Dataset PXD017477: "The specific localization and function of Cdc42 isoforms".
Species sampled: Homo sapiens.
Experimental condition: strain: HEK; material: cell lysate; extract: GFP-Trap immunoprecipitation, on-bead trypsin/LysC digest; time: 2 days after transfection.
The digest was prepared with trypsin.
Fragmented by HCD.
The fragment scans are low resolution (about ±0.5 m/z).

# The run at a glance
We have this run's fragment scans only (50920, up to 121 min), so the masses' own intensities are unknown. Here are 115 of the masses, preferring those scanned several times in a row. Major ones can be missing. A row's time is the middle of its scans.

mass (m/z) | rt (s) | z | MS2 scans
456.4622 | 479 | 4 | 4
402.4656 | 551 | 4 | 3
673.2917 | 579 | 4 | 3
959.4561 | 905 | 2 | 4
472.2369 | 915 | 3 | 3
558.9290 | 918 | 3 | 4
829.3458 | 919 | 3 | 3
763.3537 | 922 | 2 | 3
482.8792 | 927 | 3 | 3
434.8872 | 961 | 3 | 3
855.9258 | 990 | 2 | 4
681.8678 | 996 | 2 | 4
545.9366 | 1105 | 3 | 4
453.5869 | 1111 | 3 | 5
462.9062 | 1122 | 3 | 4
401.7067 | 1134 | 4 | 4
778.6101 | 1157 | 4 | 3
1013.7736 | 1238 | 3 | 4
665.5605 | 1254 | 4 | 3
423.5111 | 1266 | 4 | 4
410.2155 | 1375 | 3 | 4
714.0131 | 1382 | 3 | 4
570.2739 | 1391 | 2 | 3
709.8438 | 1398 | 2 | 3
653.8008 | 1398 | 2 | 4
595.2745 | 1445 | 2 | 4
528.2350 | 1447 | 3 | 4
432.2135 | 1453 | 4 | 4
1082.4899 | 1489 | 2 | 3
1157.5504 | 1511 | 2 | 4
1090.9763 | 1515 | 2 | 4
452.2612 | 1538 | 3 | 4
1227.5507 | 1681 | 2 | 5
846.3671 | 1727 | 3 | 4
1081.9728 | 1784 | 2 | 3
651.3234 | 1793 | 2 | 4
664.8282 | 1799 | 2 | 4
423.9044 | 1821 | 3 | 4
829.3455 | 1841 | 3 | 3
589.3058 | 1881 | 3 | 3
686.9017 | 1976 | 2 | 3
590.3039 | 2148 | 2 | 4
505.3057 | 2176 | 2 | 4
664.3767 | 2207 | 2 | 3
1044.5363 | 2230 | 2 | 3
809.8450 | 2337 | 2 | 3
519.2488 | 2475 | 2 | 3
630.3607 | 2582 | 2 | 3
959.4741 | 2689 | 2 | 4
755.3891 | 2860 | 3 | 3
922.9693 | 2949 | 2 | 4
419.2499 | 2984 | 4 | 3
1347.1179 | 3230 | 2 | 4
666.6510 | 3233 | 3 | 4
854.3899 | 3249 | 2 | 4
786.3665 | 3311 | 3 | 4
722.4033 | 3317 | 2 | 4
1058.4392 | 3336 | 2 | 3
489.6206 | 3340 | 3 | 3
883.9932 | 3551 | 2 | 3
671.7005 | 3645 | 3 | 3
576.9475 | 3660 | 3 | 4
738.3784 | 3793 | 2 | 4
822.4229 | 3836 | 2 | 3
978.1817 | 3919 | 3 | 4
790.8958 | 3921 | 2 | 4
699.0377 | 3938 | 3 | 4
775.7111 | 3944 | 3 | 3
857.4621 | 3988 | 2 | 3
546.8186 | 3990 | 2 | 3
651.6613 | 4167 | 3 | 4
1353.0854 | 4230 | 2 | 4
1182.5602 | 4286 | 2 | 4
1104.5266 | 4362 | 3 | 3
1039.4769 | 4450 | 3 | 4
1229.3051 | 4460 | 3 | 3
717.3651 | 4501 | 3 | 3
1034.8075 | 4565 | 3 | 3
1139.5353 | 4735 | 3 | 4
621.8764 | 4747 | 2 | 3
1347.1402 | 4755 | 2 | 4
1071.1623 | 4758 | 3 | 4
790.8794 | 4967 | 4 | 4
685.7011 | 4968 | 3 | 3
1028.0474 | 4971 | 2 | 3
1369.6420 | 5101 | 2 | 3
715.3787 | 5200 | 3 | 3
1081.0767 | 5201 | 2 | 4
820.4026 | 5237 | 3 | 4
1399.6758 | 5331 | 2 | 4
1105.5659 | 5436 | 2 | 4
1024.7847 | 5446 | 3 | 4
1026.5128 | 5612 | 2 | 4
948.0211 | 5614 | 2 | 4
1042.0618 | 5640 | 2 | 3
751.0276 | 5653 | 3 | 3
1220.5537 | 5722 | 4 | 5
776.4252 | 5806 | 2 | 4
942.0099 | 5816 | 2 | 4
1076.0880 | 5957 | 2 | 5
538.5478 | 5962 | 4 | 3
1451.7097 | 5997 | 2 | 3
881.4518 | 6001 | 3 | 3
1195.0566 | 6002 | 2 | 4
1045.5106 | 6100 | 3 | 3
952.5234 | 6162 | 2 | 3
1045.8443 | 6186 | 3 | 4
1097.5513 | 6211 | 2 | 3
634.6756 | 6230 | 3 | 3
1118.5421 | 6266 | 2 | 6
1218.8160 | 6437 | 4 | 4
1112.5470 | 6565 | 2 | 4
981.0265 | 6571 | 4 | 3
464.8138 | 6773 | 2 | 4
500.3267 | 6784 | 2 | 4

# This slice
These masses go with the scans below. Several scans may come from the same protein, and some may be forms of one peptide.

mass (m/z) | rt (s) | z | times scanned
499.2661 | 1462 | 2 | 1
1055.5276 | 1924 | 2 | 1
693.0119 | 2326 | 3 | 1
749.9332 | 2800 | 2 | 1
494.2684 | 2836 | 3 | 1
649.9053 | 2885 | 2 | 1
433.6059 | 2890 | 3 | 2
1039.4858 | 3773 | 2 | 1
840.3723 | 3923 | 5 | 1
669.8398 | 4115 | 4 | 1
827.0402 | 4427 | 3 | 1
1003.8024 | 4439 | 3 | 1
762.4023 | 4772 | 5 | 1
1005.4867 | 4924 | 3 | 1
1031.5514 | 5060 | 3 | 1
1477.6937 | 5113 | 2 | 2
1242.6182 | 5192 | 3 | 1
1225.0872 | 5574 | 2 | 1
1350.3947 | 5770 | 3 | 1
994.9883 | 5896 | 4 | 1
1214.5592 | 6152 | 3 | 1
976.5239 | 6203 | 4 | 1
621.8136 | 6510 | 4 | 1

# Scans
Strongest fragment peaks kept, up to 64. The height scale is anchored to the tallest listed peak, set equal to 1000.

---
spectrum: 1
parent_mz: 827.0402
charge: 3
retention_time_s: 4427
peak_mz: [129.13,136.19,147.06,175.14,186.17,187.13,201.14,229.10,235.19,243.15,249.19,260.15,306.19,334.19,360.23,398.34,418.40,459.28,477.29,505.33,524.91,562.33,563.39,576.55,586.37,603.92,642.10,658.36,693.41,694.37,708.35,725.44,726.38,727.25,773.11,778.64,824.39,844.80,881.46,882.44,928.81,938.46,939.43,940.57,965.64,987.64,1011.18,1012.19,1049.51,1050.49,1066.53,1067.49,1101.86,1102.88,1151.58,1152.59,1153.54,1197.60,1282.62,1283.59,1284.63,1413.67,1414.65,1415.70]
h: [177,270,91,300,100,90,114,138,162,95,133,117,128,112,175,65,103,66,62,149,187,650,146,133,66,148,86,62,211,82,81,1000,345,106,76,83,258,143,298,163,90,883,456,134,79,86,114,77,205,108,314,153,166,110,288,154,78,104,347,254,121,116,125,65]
Assignments: 175.14 -> y1, 418.40 -> y4, 505.33 -> y5, 562.33 -> y6, 725.44 -> y7, 824.39 -> y8, 881.46 -> y9, 938.46 -> y10, 1066.53 -> y11, 1197.60 -> y12, 773.11 -> y15^2, 1011.18 -> y19^2, 229.10 -> b2, 360.23 -> b3, 459.28 -> b4, 693.41 -> b6, 1151.58 -> b10, 576.55 -> b10^2, 1282.62 -> b11, 1413.67 -> b12, 708.35 -> y7-NH3, 1049.51 -> y11-NH3, 524.91 -> y11-H2O^2, 201.14 -> a2, 642.10 -> b11^2 or y18^3, 136.19 -> immonium Y, 563.39 -> y6+i, 694.37 -> b6+i, 726.38 -> y7+i, 882.44 -> y9+i, 939.43 -> y10+i, 1050.49 -> y11-NH3+i, 1067.49 -> y11+i, 1152.59 -> b10+i, 1283.59 -> b11+i, 1414.65 -> b12+i
Peptide: LDMVPHLETDMMQGGVYGSGGER
Probability: 99%
Next best: -

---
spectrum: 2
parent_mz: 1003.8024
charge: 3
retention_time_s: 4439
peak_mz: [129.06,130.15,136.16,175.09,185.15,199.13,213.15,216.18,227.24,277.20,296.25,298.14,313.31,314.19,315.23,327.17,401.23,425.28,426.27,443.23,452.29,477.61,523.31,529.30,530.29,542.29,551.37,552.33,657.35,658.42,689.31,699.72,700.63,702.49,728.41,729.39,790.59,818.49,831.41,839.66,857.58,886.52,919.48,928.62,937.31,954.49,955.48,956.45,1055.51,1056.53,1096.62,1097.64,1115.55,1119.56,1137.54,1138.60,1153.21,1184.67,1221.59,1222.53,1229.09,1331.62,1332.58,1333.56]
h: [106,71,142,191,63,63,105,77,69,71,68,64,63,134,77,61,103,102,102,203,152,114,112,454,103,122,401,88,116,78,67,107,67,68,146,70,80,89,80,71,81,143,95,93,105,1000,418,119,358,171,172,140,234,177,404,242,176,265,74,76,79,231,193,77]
Assignments: 175.09 -> y1, 529.30 -> y5, 657.35 -> y6, 728.41 -> y7, 857.58 -> y8, 954.49 -> y9, 1055.51 -> y10, 1184.67 -> y11, 1331.62 -> y12, 1153.21 -> y21^2, 315.23 -> b3, 452.29 -> b4, 551.37 -> b5, 1137.54 -> b11, 790.59 -> b15^2, 185.15 -> b2-NH3, 298.14 -> b3-NH3, 818.49 -> b8-H2O, 1119.56 -> b11-H2O, 523.31 -> a5, 530.29 -> y5+i, 552.33 -> b5+i, 729.39 -> y7+i, 955.48 -> y9+i, 1056.53 -> y10+i, 1138.60 -> b11+i
Peptide: SNLHVPGMDSVPDTEVFETPEAQPGAER
Probability: 99%
Next best: -

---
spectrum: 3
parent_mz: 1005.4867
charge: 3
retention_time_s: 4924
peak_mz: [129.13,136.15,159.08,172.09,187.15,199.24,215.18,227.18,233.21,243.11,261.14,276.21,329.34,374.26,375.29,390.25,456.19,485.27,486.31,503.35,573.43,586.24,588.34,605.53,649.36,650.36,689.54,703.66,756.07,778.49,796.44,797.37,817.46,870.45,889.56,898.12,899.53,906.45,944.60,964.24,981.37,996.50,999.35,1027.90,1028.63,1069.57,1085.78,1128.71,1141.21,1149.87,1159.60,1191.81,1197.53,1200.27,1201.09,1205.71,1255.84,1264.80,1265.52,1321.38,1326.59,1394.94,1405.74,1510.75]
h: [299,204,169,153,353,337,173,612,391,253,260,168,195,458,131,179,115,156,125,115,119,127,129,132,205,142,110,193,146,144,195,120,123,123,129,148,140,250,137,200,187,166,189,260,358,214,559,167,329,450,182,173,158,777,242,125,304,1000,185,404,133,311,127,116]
Assignments: 649.36 -> y6, 778.49 -> y7, 906.45 -> y8, 1069.57 -> y9, 1197.53 -> y10, 1326.59 -> y11, 1510.75 -> y13, 756.07 -> y13^2, 899.53 -> y16^2, 964.24 -> y17^2, 1027.90 -> y19^2, 1085.78 -> y20^2, 1149.87 -> y21^2, 1200.27 -> y22^2, 1264.80 -> y23^2, 1321.38 -> y24^2, 1394.94 -> y25^2, 227.18 -> b2, 374.26 -> b3, 1405.74 -> b13, 703.66 -> b13^2, 215.18 -> y2-NH3, 1255.84 -> y23-H2O^2, 199.24 -> a2, 689.54 -> a6, 817.46 -> a7, 136.15 -> immonium Y, 375.29 -> b3+i
Peptide: LLFIETQDGAETSVALEKYQEACENGR
Probability: 90%
Next best: -

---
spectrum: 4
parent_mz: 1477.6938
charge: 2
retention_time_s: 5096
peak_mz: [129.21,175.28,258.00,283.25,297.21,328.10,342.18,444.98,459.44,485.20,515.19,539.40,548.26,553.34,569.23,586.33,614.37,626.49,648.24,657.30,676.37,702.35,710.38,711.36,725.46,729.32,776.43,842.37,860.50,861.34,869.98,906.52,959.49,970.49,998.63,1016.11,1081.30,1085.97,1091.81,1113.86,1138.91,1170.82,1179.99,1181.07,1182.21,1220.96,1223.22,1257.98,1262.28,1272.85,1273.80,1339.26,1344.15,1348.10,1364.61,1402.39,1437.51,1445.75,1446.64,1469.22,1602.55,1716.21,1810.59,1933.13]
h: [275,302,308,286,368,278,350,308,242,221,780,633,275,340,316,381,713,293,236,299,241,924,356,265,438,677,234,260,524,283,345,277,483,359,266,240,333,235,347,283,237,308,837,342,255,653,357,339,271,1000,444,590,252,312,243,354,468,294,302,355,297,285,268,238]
Assignments: 175.28 -> y1, 539.40 -> y5, 702.35 -> y6, 998.63 -> y18^2, 1220.96 -> y22^2, 1348.10 -> y25^2, 515.19 -> b6, 614.37 -> b7, 729.32 -> b8, 860.50 -> b9, 959.49 -> b10, 328.10 -> y3-NH3, 842.37 -> b9-H2O, 586.33 -> a7, 1113.86 -> y20^2 or b12, 861.34 -> b9+i
Peptide: SGDAAIVDMVPGKPM[+15.9949]CVESFSDYPPLGR
Probability: 85%
Next best: anything else, probability 15%

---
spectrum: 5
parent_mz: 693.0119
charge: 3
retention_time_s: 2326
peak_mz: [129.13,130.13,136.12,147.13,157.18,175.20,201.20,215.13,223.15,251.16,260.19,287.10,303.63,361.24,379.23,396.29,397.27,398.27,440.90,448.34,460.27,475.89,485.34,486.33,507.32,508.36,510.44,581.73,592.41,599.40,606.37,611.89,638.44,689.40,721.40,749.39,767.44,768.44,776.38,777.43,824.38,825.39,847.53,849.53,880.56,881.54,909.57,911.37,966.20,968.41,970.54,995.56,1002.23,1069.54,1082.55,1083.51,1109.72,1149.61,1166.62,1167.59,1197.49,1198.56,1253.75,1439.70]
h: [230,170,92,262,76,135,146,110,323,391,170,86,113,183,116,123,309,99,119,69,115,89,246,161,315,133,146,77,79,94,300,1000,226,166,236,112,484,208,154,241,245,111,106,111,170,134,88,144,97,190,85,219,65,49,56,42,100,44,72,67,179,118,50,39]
Assignments: 147.13 -> y1, 260.19 -> y2, 397.27 -> y3, 510.44 -> y4, 638.44 -> y5, 767.44 -> y6, 880.56 -> y7, 440.90 -> y7^2, 995.56 -> y8, 1109.72 -> y9, 1166.62 -> y10, 1253.75 -> y11, 970.54 -> y17^2, 251.16 -> b2, 379.23 -> b3, 507.32 -> b4, 606.37 -> b5, 303.63 -> b5^2, 721.40 -> b6, 824.38 -> b7, 911.37 -> b8, 968.41 -> b9, 1082.55 -> b10, 1197.49 -> b11, 599.40 -> b11^2, 1439.70 -> b13, 909.57 -> b16^2, 966.20 -> b17^2, 129.13 -> y1-H2O, 749.39 -> y6-H2O, 1149.61 -> y10-NH3, 475.89 -> b9-H2O^2, 223.15 -> a2, 361.24 -> b3-H2O or b6^2, 398.27 -> y3+i, 508.36 -> b4+i, 768.44 -> y6+i, 825.39 -> b7+i, 1083.51 -> b10+i, 1167.59 -> y10+i, 1198.56 -> b11+i
Peptide: HIQQVDCSGNDLEQLHIK
Probability: 90%
Next best: -

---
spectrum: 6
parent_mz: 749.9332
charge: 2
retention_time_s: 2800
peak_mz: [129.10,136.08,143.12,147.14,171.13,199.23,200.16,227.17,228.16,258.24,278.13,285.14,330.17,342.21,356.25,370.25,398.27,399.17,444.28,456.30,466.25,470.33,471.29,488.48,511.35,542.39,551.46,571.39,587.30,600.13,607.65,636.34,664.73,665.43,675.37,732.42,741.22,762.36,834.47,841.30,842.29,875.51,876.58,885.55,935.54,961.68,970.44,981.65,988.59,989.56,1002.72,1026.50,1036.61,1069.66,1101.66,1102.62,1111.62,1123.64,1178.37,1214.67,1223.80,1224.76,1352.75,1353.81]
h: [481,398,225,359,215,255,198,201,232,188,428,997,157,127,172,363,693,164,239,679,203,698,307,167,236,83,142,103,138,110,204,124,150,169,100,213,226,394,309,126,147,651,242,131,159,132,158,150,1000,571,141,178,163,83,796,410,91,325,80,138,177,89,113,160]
Assignments: 147.14 -> y1, 675.37 -> y5, 762.36 -> y6, 875.51 -> y7, 988.59 -> y8, 1101.66 -> y9, 551.46 -> y9^2, 1214.67 -> y10, 171.13 -> b2, 285.14 -> b3, 398.27 -> b4, 511.35 -> b5, 1223.80 -> b11, 1352.75 -> b12, 129.10 -> y1-H2O, 258.24 -> y2-H2O, 143.12 -> a2, 370.25 -> a4, 741.22 -> precursor-H2O^2, 399.17 -> b4+i, 876.58 -> y7+i, 989.56 -> y8+i, 1102.62 -> y9+i, 1224.76 -> b11+i
Peptide: GLNIILISRNEEK
Probability: 99%
Next best: -

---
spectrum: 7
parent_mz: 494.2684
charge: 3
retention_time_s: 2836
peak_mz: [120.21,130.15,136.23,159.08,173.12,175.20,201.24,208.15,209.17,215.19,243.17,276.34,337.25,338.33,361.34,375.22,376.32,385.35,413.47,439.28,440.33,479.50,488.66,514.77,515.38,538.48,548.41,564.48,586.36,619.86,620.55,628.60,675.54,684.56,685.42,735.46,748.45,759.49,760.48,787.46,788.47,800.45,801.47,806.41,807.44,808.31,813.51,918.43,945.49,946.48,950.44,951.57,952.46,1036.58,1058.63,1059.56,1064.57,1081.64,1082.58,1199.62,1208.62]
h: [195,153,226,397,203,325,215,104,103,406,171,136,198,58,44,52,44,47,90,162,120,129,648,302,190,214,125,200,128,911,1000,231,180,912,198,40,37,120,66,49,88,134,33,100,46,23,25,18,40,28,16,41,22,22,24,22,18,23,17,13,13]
Assignments: 175.20 -> y1, 806.41 -> y6, 538.48 -> y8^2, 619.86 -> y9^2, 684.56 -> y10^2, 243.17 -> b2, 675.54 -> b5, 918.43 -> b7, 788.47 -> y6-H2O, 945.49 -> y7-NH3, 1058.63 -> y8-NH3, 215.19 -> a2, 488.66 -> precursor-H2O^3, 120.21 -> immonium F, 136.23 -> immonium Y, 807.44 -> y6+i, 946.48 -> y7-NH3+i
Peptide: LEYLRDQFQIR
Probability: 99%
Next best: -

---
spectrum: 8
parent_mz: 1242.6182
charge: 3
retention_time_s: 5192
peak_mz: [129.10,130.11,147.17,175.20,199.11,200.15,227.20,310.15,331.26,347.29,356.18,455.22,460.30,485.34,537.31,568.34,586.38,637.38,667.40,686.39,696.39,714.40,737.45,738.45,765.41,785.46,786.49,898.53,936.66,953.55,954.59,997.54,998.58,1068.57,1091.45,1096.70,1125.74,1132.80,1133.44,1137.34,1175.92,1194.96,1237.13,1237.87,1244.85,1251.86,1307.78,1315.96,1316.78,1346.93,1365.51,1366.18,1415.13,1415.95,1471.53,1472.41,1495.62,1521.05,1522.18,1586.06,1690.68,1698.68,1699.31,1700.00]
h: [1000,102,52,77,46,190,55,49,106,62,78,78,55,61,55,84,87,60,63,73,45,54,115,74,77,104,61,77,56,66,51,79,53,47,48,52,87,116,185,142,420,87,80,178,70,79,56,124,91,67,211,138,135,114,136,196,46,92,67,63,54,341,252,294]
Assignments: 147.17 -> y1, 310.15 -> y2, 537.31 -> y4, 737.45 -> y6, 953.55 -> y8, 1068.57 -> y9, 1315.96 -> y22^2, 1365.51 -> y23^2, 1415.13 -> y24^2, 1471.53 -> y25^2, 1521.05 -> y26^2, 1698.68 -> y29^2, 1132.80 -> y29^3, 331.26 -> b3, 686.39 -> b6, 785.46 -> b7, 898.53 -> b8, 997.54 -> b9, 1096.70 -> b10, 1495.62 -> b26^2, 129.10 -> y1-H2O, 936.66 -> y8-NH3, 1700.00 -> b30-H2O^2, 175.20 -> a2, 786.49 -> b7+i, 954.59 -> y8+i, 998.58 -> b9+i
Peptide: MAKPEEVLVVENDQGEVVREFMKDTDSINLYK
Probability: 90%
Next best: -

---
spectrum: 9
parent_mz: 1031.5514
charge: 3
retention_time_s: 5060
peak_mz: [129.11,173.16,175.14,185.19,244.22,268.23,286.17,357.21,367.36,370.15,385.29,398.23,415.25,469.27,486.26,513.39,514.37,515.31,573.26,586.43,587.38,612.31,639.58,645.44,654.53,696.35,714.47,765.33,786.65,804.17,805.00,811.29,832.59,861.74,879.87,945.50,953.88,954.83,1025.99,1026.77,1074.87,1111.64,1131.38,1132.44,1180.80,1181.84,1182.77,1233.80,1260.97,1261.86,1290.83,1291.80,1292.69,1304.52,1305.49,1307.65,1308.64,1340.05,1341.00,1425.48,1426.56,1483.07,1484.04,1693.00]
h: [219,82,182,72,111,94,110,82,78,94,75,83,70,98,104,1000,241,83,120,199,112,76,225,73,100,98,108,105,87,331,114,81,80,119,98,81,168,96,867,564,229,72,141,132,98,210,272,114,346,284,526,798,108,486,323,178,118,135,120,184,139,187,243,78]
Assignments: 175.14 -> y1, 385.29 -> y3, 513.39 -> y4, 1180.80 -> y10, 639.58 -> y11^2, 804.17 -> y14^2, 861.74 -> y15^2, 953.88 -> y17^2, 1074.87 -> y19^2, 1131.38 -> y20^2, 1181.84 -> y21^2, 1260.97 -> y23^2, 1304.52 -> y24^2, 1340.05 -> y25^2, 1425.48 -> y27^2, 1483.07 -> y28^2, 244.22 -> b2, 415.25 -> b4, 486.26 -> b5, 573.26 -> b6, 832.59 -> b9, 945.50 -> b10, 1182.77 -> b23^2, 1290.83 -> b25^2, 367.36 -> y3-H2O, 398.23 -> b4-NH3, 469.27 -> b5-NH3, 612.31 -> b7-H2O, 786.65 -> b16-H2O^2, 1025.99 -> precursor-H2O^3, 514.37 -> y4+i
Peptide: KDGNASGTTLLEALDCILPPTRPTDKPLR
Probability: 90%
Next best: -

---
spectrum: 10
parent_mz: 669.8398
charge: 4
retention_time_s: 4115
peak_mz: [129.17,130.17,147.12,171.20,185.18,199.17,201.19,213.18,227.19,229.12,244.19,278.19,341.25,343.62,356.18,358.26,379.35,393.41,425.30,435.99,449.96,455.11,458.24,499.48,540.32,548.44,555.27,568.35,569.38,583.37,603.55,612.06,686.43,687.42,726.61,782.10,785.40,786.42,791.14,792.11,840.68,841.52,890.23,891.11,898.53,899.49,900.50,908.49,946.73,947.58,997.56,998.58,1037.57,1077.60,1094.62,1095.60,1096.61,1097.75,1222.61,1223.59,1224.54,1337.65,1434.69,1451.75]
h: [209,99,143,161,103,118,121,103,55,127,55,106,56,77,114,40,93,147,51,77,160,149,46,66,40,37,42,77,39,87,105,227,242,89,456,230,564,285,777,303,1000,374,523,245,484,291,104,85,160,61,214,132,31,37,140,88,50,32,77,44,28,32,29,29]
Relative to scan 8, the neutral mass is about 1049.50 Da lighter. Recurring here: scan 8's b6, b7, b8, b9 and y1. Moved by the same mass, divided by the ion's charge: that scan's y22^2 to 791.14 (y13^2 here), y23^2 to 840.68 (y14^2 here), y24^2 to 890.23 (y15^2 here), y25^2 to 946.73 (y16^2 here).
Assignments: 147.12 -> y1, 278.19 -> y2, 425.30 -> y3, 213.18 -> y3^2, 356.18 -> y5^2, 908.49 -> y7, 455.11 -> y7^2, 1037.57 -> y8, 1094.62 -> y9, 1222.61 -> y10, 612.06 -> y10^2, 1337.65 -> y11, 1451.75 -> y12, 726.61 -> y12^2, 791.14 -> y13^2, 840.68 -> y14^2, 890.23 -> y15^2, 946.73 -> y16^2, 686.43 -> b6, 343.62 -> b6^2, 785.40 -> b7, 393.41 -> b7^2, 898.53 -> b8, 449.96 -> b8^2, 997.56 -> b9, 499.48 -> b9^2, 129.17 -> y1-H2O, 1077.60 -> y9-NH3, 1434.69 -> y12-NH3, 782.10 -> y13-H2O^2, 185.18 -> b2-H2O, 540.32 -> b5-NH3, 687.42 -> b6+i, 786.42 -> b7+i, 899.49 -> b8+i, 998.58 -> b9+i, 1095.60 -> y9+i, 1223.59 -> y10+i
Peptide: MAKPEEVLVVENDQGEVVREFMK
Probability: 99%
Next best: -

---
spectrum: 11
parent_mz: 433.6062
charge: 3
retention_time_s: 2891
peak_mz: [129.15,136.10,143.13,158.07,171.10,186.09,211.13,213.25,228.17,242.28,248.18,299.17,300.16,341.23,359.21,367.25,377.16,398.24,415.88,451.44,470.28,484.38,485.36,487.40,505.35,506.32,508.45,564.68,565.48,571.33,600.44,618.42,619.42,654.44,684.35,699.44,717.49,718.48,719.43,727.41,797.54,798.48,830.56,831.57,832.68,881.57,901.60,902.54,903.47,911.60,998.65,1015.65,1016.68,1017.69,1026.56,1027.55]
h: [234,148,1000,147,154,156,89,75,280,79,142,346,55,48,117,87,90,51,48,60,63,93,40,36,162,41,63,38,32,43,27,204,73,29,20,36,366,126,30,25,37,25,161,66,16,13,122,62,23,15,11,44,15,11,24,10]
Assignments: 248.18 -> y2, 377.16 -> y3, 505.35 -> y4, 618.42 -> y5, 717.49 -> y6, 830.56 -> y7, 415.88 -> y7^2, 901.60 -> y8, 1015.65 -> y9, 508.45 -> y9^2, 171.10 -> b2, 398.24 -> b4, 341.23 -> b7^2, 129.15 -> y1-H2O, 487.40 -> y4-H2O, 600.44 -> y5-H2O, 699.44 -> y6-H2O, 143.13 -> a2, 359.21 -> y6^2 or y3-H2O, 506.32 -> y4+i, 619.42 -> y5+i, 718.48 -> y6+i, 831.57 -> y7+i, 902.54 -> y8+i, 1016.68 -> y9+i
Peptide: GLLNAIVIKETK
Probability: 99%
Next best: -

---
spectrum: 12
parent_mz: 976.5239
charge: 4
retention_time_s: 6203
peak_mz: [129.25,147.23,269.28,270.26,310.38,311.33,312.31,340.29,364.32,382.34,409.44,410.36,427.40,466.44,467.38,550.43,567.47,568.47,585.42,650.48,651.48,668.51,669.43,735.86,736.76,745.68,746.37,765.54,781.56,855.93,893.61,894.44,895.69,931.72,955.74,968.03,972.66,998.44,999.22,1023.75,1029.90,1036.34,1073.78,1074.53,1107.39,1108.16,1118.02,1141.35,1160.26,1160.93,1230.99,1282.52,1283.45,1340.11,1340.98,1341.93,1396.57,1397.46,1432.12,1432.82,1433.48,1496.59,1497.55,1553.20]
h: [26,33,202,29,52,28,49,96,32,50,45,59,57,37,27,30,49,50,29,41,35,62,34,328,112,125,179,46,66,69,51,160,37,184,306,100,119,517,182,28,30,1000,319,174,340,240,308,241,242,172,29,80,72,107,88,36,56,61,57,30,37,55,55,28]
Assignments: 147.23 -> y1, 310.38 -> y2, 409.44 -> y3, 765.54 -> y6, 735.86 -> y12^2, 1118.02 -> y19^2, 745.68 -> y19^3, 1230.99 -> y21^2, 1282.52 -> y22^2, 1340.11 -> y23^2, 1396.57 -> y24^2, 1432.12 -> y25^2, 1496.59 -> y26^2, 1553.20 -> y27^2, 1107.39 -> y29^3, 269.28 -> b3, 340.29 -> b4, 427.40 -> b5, 585.42 -> b7, 1160.26 -> b23^2, 129.25 -> y1-H2O, 410.36 -> b5-NH3, 466.44 -> b6-H2O, 567.47 -> b7-H2O, 568.47 -> b7-NH3, 668.51 -> b8-H2O, 781.56 -> b9-H2O, 894.44 -> b10-H2O, 1023.75 -> b11-H2O, 312.31 -> a4
Peptide: D[-18.0106]GNASGTTLLEALDCILPPTRPTDKPLRLPLQDVYK
Probability: 35%
Next best: anything else, probability 65%

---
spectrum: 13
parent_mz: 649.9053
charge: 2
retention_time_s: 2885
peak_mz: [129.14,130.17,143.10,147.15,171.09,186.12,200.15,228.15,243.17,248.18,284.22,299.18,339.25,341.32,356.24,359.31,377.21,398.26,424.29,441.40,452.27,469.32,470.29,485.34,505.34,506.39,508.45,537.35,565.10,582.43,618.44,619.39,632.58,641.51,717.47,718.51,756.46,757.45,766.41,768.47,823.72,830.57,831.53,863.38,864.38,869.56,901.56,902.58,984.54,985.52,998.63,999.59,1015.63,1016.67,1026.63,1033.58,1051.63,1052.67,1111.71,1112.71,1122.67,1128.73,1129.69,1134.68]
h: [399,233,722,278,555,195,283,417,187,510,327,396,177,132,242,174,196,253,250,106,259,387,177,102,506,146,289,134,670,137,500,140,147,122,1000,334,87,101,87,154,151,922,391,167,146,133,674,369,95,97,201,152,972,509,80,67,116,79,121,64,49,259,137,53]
The same neutral mass as scan 11, at another charge and at about the same time. The peaks in common include scan 11's y3, y4, y5, y6, y7, y8, y9 and y9^2.
Assignments: 147.15 -> y1, 248.18 -> y2, 377.21 -> y3, 505.34 -> y4, 618.44 -> y5, 717.47 -> y6, 830.57 -> y7, 901.56 -> y8, 1015.63 -> y9, 508.45 -> y9^2, 1128.73 -> y10, 565.10 -> y10^2, 171.09 -> b2, 284.22 -> b3, 398.26 -> b4, 469.32 -> b5, 582.43 -> b6, 1051.63 -> b10, 129.14 -> y1-H2O, 998.63 -> y9-NH3, 1111.71 -> y10-NH3, 452.27 -> b5-NH3, 1033.58 -> b10-H2O, 1134.68 -> b11-H2O, 143.10 -> a2, 441.40 -> a5, 359.31 -> y6^2 or y3-H2O, 506.39 -> y4+i, 619.39 -> y5+i, 718.51 -> y6+i, 831.53 -> y7+i, 902.58 -> y8+i, 999.59 -> y9-NH3+i, 1016.67 -> y9+i, 1052.67 -> b10+i, 1112.71 -> y10-NH3+i, 1129.69 -> y10+i
Peptide: GLLNAIVIKETK
Probability: 99%
Next best: -

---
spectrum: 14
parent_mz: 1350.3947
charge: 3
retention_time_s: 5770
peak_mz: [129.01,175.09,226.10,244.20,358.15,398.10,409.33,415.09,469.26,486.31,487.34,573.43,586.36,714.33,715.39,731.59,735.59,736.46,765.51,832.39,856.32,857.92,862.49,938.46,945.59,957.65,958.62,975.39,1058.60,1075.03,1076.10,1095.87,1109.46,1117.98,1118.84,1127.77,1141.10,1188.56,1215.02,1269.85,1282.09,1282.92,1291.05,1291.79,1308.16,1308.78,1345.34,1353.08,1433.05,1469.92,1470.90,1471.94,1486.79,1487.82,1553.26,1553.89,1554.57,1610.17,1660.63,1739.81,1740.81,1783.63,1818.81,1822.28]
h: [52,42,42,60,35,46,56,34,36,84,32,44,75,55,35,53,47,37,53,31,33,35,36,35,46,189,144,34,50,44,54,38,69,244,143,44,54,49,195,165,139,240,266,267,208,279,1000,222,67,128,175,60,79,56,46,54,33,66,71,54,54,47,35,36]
Relative to scan 9, the neutral mass is about 956.53 Da heavier. The peaks in common include that scan's b2, b4, b5, b6, b9, b10 and b25^2. Moved by the same mass, divided by the ion's charge: scan 9's y4 to 1469.92 (y12 here), y11^2 to 1117.98 (y19^2 here), y19^2 to 1553.26 (y27^2 here).
Assignments: 409.33 -> y3, 765.51 -> y6, 862.49 -> y7, 1469.92 -> y12, 1117.98 -> y19^2, 1553.26 -> y27^2, 1269.85 -> y35^3, 1308.16 -> y36^3, 244.20 -> b2, 415.09 -> b4, 486.31 -> b5, 573.43 -> b6, 832.39 -> b9, 945.59 -> b10, 1058.60 -> b11, 1486.79 -> b15, 1291.05 -> b25^2, 226.10 -> b2-H2O, 469.26 -> b5-NH3, 714.33 -> b8-NH3, 487.34 -> b5+i, 1487.82 -> b15+i
Peptide: KDGNASGTTLLEALDCILPPTRPTDKPLRLPLQDVYK
Probability: 90%
Next best: -

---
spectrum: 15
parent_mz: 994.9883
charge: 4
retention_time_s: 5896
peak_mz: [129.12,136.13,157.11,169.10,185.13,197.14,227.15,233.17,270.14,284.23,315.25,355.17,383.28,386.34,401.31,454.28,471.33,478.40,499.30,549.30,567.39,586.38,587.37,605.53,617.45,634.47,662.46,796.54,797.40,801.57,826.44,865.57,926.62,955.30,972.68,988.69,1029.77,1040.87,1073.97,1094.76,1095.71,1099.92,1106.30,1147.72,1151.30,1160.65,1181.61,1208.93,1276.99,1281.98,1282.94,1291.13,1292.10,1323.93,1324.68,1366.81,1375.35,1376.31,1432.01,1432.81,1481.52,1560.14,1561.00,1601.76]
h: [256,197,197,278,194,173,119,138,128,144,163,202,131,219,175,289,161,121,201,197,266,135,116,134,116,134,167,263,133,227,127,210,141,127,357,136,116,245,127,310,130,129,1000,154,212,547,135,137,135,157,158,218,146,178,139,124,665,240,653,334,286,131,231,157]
Assignments: 1181.61 -> y12, 1601.76 -> y16, 801.57 -> y16^2, 865.57 -> y17^2, 972.68 -> y19^2, 1094.76 -> y21^2, 1151.30 -> y22^2, 1208.93 -> y23^2, 1323.93 -> y25^2, 1375.35 -> y26^2, 1432.01 -> y27^2, 1481.52 -> y28^2, 1560.14 -> y30^2, 1040.87 -> y30^3, 1106.30 -> y32^3, 1160.65 -> y33^3, 185.13 -> b2, 386.34 -> b5, 499.30 -> b6, 662.46 -> b7, 471.33 -> a6, 157.11 -> a2 or y1-H2O, 136.13 -> immonium Y
Peptide: ALSGGLYPVSAVLCDDDIMLTIKPGEHGSTYGGNPLGCR
Probability: 90%
Next best: -

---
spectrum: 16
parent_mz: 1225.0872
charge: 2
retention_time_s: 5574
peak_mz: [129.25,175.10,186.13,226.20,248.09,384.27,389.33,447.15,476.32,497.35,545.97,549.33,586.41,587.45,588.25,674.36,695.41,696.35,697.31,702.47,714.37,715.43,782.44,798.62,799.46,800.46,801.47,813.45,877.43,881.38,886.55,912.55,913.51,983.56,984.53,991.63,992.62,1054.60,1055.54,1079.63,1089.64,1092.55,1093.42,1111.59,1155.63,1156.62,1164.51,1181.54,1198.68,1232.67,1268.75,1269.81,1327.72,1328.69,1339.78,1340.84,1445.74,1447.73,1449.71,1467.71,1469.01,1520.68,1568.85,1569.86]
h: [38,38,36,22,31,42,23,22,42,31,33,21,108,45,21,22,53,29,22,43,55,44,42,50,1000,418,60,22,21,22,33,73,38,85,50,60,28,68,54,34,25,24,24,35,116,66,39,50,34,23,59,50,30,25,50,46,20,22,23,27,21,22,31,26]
Assignments: 175.10 -> y1, 389.33 -> y3, 476.32 -> y4, 702.47 -> y6, 799.46 -> y7, 912.55 -> y8, 983.56 -> y9, 1054.60 -> y10, 1155.63 -> y11, 1268.75 -> y12, 1339.78 -> y13, 1568.85 -> y15, 186.13 -> b2, 881.38 -> b8, 1181.54 -> b11, 782.44 -> y7-NH3, 1092.55 -> b10-H2O, 1164.51 -> b11-NH3, 1520.68 -> b15-NH3, 800.46 -> y7+i, 913.51 -> y8+i, 984.53 -> y9+i, 1055.54 -> y10+i, 1156.62 -> y11+i, 1269.81 -> y12+i, 1340.84 -> y13+i, 1569.86 -> y15+i
Peptide: ANCSDNEFTQALTAAIPPESLTR
Probability: 90%
Next best: -

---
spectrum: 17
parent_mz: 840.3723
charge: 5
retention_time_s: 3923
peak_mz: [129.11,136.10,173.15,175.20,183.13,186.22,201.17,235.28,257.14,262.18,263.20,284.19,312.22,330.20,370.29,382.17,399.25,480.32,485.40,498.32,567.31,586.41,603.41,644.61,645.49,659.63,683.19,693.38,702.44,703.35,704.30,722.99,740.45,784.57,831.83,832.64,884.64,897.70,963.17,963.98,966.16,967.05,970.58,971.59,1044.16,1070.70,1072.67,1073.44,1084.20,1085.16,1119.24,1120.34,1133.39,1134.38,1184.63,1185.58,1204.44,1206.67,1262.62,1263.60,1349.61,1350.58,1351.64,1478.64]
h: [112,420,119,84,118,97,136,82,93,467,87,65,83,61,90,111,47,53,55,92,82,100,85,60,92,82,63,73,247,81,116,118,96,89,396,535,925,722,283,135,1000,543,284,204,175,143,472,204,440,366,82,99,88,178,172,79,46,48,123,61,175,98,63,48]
Assignments: 175.20 -> y1, 262.18 -> y2, 480.32 -> y4, 567.31 -> y5, 284.19 -> y5^2, 884.64 -> y16^2, 966.16 -> y17^2, 1044.16 -> y19^2, 1072.67 -> y20^2, 257.14 -> b4^2, 740.45 -> b6, 970.58 -> b8, 1204.44 -> b10, 659.63 -> b11^2, 831.83 -> b14^2, 897.70 -> b15^2, 963.17 -> b16^2, 704.30 -> b18^3, 1084.20 -> b19^2, 1133.39 -> b20^2, 136.10 -> immonium Y, 971.59 -> b8+i
Peptide: INQRLDMVPHLETDMMQGGVYGSGGERYDSYESCDSR selected as M+2
Probability: 90%
Next best: -

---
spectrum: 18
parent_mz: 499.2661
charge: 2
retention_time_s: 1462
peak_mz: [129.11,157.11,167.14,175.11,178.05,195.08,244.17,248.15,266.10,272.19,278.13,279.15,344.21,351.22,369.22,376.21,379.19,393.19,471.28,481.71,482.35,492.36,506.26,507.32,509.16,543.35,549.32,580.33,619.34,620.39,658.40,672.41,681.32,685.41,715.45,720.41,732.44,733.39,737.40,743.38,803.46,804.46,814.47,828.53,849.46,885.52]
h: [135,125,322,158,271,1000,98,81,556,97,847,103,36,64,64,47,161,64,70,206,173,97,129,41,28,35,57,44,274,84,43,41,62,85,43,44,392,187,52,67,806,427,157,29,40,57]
Assignments: 175.11 -> y1, 278.13 -> y2, 393.19 -> y3, 506.26 -> y4, 619.34 -> y5, 732.44 -> y6, 803.46 -> y7, 195.08 -> b2, 266.10 -> b3, 379.19 -> b4, 492.36 -> b5, 720.41 -> b7, 157.11 -> y1-H2O, 376.21 -> y3-NH3, 715.45 -> y6-NH3, 178.05 -> b2-NH3, 248.15 -> b3-H2O, 167.14 -> a2, 351.22 -> a4, 507.32 -> y4+i, 620.39 -> y5+i, 733.39 -> y6+i, 804.46 -> y7+i
Peptide: GHALLIDCR
Probability: 90%
Next best: -

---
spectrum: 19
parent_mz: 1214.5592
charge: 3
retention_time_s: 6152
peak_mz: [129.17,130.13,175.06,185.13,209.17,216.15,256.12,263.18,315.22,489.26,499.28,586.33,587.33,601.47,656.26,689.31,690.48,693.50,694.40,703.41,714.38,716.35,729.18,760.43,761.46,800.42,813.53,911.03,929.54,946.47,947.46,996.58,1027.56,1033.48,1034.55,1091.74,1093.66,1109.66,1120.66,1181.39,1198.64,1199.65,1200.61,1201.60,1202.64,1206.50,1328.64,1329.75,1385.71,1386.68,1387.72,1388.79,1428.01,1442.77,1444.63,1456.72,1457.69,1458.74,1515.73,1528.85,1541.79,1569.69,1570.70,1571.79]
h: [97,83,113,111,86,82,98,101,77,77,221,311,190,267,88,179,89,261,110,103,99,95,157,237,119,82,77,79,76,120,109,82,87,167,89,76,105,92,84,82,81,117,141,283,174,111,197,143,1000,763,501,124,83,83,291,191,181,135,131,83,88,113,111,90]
Assignments: 175.06 -> y1, 499.28 -> y4, 586.33 -> y5, 689.31 -> y6, 760.43 -> y7, 946.47 -> y8, 1033.48 -> y9, 1201.60 -> y11, 601.47 -> y11^2, 1385.71 -> y13, 693.50 -> y13^2, 1456.72 -> y14, 263.18 -> b2, 1199.65 -> b10, 1328.64 -> b11, 1569.69 -> b13, 1093.66 -> b20^2, 1528.85 -> b29^2, 1541.79 -> a13, 690.48 -> y6+i, 761.46 -> y7+i, 1034.55 -> y9+i, 1202.64 -> y11+i, 1329.75 -> b11+i, 1386.68 -> y13+i, 1457.69 -> y14+i, 1570.70 -> b13+i
Peptide: DFVNEAISHWELQSEGGQSAAPSPASWACSPNLR
Probability: 90%
Next best: -

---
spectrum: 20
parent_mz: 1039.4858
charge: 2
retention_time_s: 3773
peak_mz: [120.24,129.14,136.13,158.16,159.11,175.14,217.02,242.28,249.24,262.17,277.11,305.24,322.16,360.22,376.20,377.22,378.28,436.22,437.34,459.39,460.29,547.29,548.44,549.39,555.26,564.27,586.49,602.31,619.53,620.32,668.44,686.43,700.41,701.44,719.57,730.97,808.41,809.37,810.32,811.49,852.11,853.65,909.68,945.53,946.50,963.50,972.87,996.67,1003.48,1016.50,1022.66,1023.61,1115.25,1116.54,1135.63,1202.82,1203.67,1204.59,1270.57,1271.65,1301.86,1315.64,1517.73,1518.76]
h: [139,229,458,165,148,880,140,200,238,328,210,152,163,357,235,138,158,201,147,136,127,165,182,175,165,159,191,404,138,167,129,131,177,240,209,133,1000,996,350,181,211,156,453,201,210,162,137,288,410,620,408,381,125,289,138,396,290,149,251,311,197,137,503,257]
Assignments: 175.14 -> y1, 436.22 -> y4, 564.27 -> y6, 808.41 -> y8, 1202.82 -> y12, 1315.64 -> y13, 852.11 -> y17^2, 262.17 -> b2, 376.20 -> b3, 963.50 -> b9, 1270.57 -> b12, 158.16 -> y1-NH3, 547.29 -> y6-NH3, 946.50 -> b9-NH3, 1116.54 -> b11-NH3, 945.53 -> y9 or b9-H2O, 159.11 -> immonium W, 1203.67 -> y12+i
Peptide: FNNWGGSLSLGHPFGATGCR
Probability: 90%
Next best: -

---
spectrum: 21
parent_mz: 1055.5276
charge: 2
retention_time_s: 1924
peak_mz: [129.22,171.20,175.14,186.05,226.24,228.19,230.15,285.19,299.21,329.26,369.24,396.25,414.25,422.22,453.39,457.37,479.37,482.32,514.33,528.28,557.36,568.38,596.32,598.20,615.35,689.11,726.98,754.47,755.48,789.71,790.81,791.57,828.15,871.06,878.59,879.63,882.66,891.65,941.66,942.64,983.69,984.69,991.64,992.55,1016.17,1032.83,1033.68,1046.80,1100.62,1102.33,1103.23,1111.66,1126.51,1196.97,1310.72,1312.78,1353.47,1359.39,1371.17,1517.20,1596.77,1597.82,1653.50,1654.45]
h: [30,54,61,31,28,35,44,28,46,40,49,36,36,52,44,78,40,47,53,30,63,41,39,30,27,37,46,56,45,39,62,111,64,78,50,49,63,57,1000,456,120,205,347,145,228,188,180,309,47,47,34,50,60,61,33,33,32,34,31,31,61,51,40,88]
Assignments: 984.69 -> y7, 1596.77 -> y13, 891.65 -> y15^2, 991.64 -> y17^2, 230.15 -> b2, 329.26 -> b3, 457.37 -> b4, 514.33 -> b5, 1126.51 -> b11, 129.22 -> y1-H2O, 422.22 -> y3-NH3, 791.57 -> b8-H2O, 878.59 -> b9-H2O, 1046.80 -> precursor-H2O^2, 1597.82 -> y13+i
Peptide: KTVQGPPTSDDIFEREYK
Probability: 90%
Next best: -

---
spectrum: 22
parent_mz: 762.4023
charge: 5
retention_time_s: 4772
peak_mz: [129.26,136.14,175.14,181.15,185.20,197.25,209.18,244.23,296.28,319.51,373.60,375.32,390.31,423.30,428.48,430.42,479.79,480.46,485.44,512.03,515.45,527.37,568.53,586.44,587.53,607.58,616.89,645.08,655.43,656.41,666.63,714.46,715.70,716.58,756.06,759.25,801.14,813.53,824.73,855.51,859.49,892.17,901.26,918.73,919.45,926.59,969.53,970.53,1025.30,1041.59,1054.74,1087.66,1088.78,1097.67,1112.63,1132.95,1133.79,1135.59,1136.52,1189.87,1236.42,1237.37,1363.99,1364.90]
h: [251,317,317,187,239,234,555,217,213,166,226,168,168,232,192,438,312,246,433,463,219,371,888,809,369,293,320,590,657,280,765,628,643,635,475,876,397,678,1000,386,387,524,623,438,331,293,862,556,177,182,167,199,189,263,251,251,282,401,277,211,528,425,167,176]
Assignments: 175.14 -> y1, 390.31 -> y3, 527.37 -> y4, 655.43 -> y5, 855.51 -> y7, 428.48 -> y7^2, 969.53 -> y8, 485.44 -> y8^2, 1097.67 -> y21^2, 1132.95 -> y22^2, 756.06 -> y22^3, 1189.87 -> y23^2, 892.17 -> y26^3, 209.18 -> b2, 423.30 -> b4, 480.46 -> b5, 512.03 -> b9^2, 1135.59 -> b10, 568.53 -> b10^2, 616.89 -> b11^2, 666.63 -> b12^2, 801.14 -> b23^3, 1236.42 -> b24^2, 824.73 -> b24^3, 1363.99 -> b27^2, 181.15 -> a2, 656.41 -> y5+i, 970.53 -> y8+i, 1136.52 -> b10+i
Peptide: HAVDGRQEEIPVVIAASEDRLGGAIAAINSIQHNTR
Probability: 99%
Next best: -

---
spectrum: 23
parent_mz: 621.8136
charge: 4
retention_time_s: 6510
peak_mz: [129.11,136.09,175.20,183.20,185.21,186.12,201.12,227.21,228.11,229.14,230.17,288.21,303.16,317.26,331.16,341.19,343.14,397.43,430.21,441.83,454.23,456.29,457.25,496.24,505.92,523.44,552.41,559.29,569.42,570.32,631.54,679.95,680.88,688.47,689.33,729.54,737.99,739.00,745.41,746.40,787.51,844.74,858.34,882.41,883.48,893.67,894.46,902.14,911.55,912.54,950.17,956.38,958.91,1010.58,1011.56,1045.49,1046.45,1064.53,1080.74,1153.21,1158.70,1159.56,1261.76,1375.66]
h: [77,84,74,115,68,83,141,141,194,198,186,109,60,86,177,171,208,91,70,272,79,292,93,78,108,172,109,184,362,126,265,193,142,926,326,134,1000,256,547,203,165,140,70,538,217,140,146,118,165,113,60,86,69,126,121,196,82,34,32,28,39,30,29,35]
Assignments: 175.20 -> y1, 303.16 -> y2, 559.29 -> y5, 745.41 -> y7, 882.41 -> y8, 441.83 -> y8^2, 1045.49 -> y9, 523.44 -> y9^2, 1158.70 -> y10, 1261.76 -> y11, 631.54 -> y11^2, 1375.66 -> y12, 737.99 -> y13^2, 787.51 -> y14^2, 844.74 -> y15^2, 902.14 -> y16^2, 958.91 -> y17^2, 229.14 -> b2, 456.29 -> b4, 569.42 -> b5, 911.55 -> b8, 1010.58 -> b9, 505.92 -> b9^2, 552.41 -> b5-NH3, 894.46 -> b8-NH3, 201.12 -> a2, 688.47 -> y6 or y12^2, 136.09 -> immonium Y, 457.25 -> b4+i, 570.32 -> b5+i, 746.40 -> y7+i, 883.48 -> y8+i, 912.54 -> b8+i, 1046.45 -> y9+i, 1159.56 -> y10+i
Peptide: LDINLLDNVVNCLYHGEGAQQR
Probability: 90%
Next best: -

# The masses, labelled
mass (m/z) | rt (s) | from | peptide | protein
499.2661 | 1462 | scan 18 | GHALLIDCR | GALK1
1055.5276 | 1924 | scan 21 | KTVQGPPTSDDIFEREYK | OAT
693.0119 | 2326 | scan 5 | HIQQVDCSGNDLEQLHIK | NUP98
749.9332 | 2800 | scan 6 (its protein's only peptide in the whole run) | GLNIILISRNEEK | HSDL1 (rests on one peptide)
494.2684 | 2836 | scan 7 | LEYLRDQFQIR | ERCC2
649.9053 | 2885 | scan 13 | GLLNAIVIKETK | OAT
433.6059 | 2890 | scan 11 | GLLNAIVIKETK | OAT
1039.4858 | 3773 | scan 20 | FNNWGGSLSLGHPFGATGCR | HADHB
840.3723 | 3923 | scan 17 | INQRLDMVPHLETDMMQGGVYGSGGERYDSYESCDSR selected as M+2 | AKAP8L
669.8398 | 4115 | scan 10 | MAKPEEVLVVENDQGEVVREFMK | XPO1
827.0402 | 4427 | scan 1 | LDMVPHLETDMMQGGVYGSGGER | AKAP8L
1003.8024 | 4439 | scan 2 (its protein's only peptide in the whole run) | SNLHVPGMDSVPDTEVFETPEAQPGAER | PCDH10 (rests on one peptide)
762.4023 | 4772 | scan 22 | HAVDGRQEEIPVVIAASEDRLGGAIAAINSIQHNTR | GLT8D1
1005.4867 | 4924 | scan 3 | LLFIETQDGAETSVALEKYQEACENGR | ERCC2
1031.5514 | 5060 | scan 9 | KDGNASGTTLLEALDCILPPTRPTDKPLR | EEF1A1 (or a close relative)
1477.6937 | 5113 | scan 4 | SGDAAIVDMVPGKPM[+15.9949]CVESFSDYPPLGR | EEF1A1 (or a close relative)
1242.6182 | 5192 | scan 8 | MAKPEEVLVVENDQGEVVREFMKDTDSINLYK | XPO1
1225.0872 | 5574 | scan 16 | ANCSDNEFTQALTAAIPPESLTR | IMMT
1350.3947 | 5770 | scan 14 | KDGNASGTTLLEALDCILPPTRPTDKPLRLPLQDVYK | EEF1A1 (or a close relative)
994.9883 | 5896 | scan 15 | ALSGGLYPVSAVLCDDDIMLTIKPGEHGSTYGGNPLGCR | OAT
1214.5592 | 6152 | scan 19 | DFVNEAISHWELQSEGGQSAAPSPASWACSPNLR | NSUN4
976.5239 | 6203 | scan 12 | D[-18.0106]GNASGTTLLEALDCILPPTRPTDKPLRLPLQDVYK (only a guess) | EEF1A1 (or a close relative), if the peptide is right
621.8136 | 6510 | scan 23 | LDINLLDNVVNCLYHGEGAQQR | XPO1

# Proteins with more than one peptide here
- Scans 1 and 17: 2 peptides of A-kinase anchor protein 8-like (AKAP8L, Q9ULX6). These scans cover residues 95-131 of its 646 residues.
- Scans 3 and 7: 2 peptides of General transcription and DNA repair factor IIH helicase subunit XPD (ERCC2, P18074). These scans cover residues 566-592 and 637-647 of its 760 residues.
- Scans 4, 9 and 14: 3 peptides of Elongation factor 1-alpha 1 (EEF1A1, P68104). These scans cover residues 219-255 and 396-423 of its 462 residues. Each could also come from a close relative. Scan 12 may belong here too.
- Scans 8, 10 and 23: 3 peptides of Exportin-1 (XPO1, O14980). These scans cover residues 23-44 and 424-455 of its 1071 residues.
- Scans 11, 13, 15 and 21: 3 peptides of Ornithine aminotransferase, mitochondrial (OAT, P04181). These scans cover residues 32-49, 293-331 and 375-386 of its 439 residues.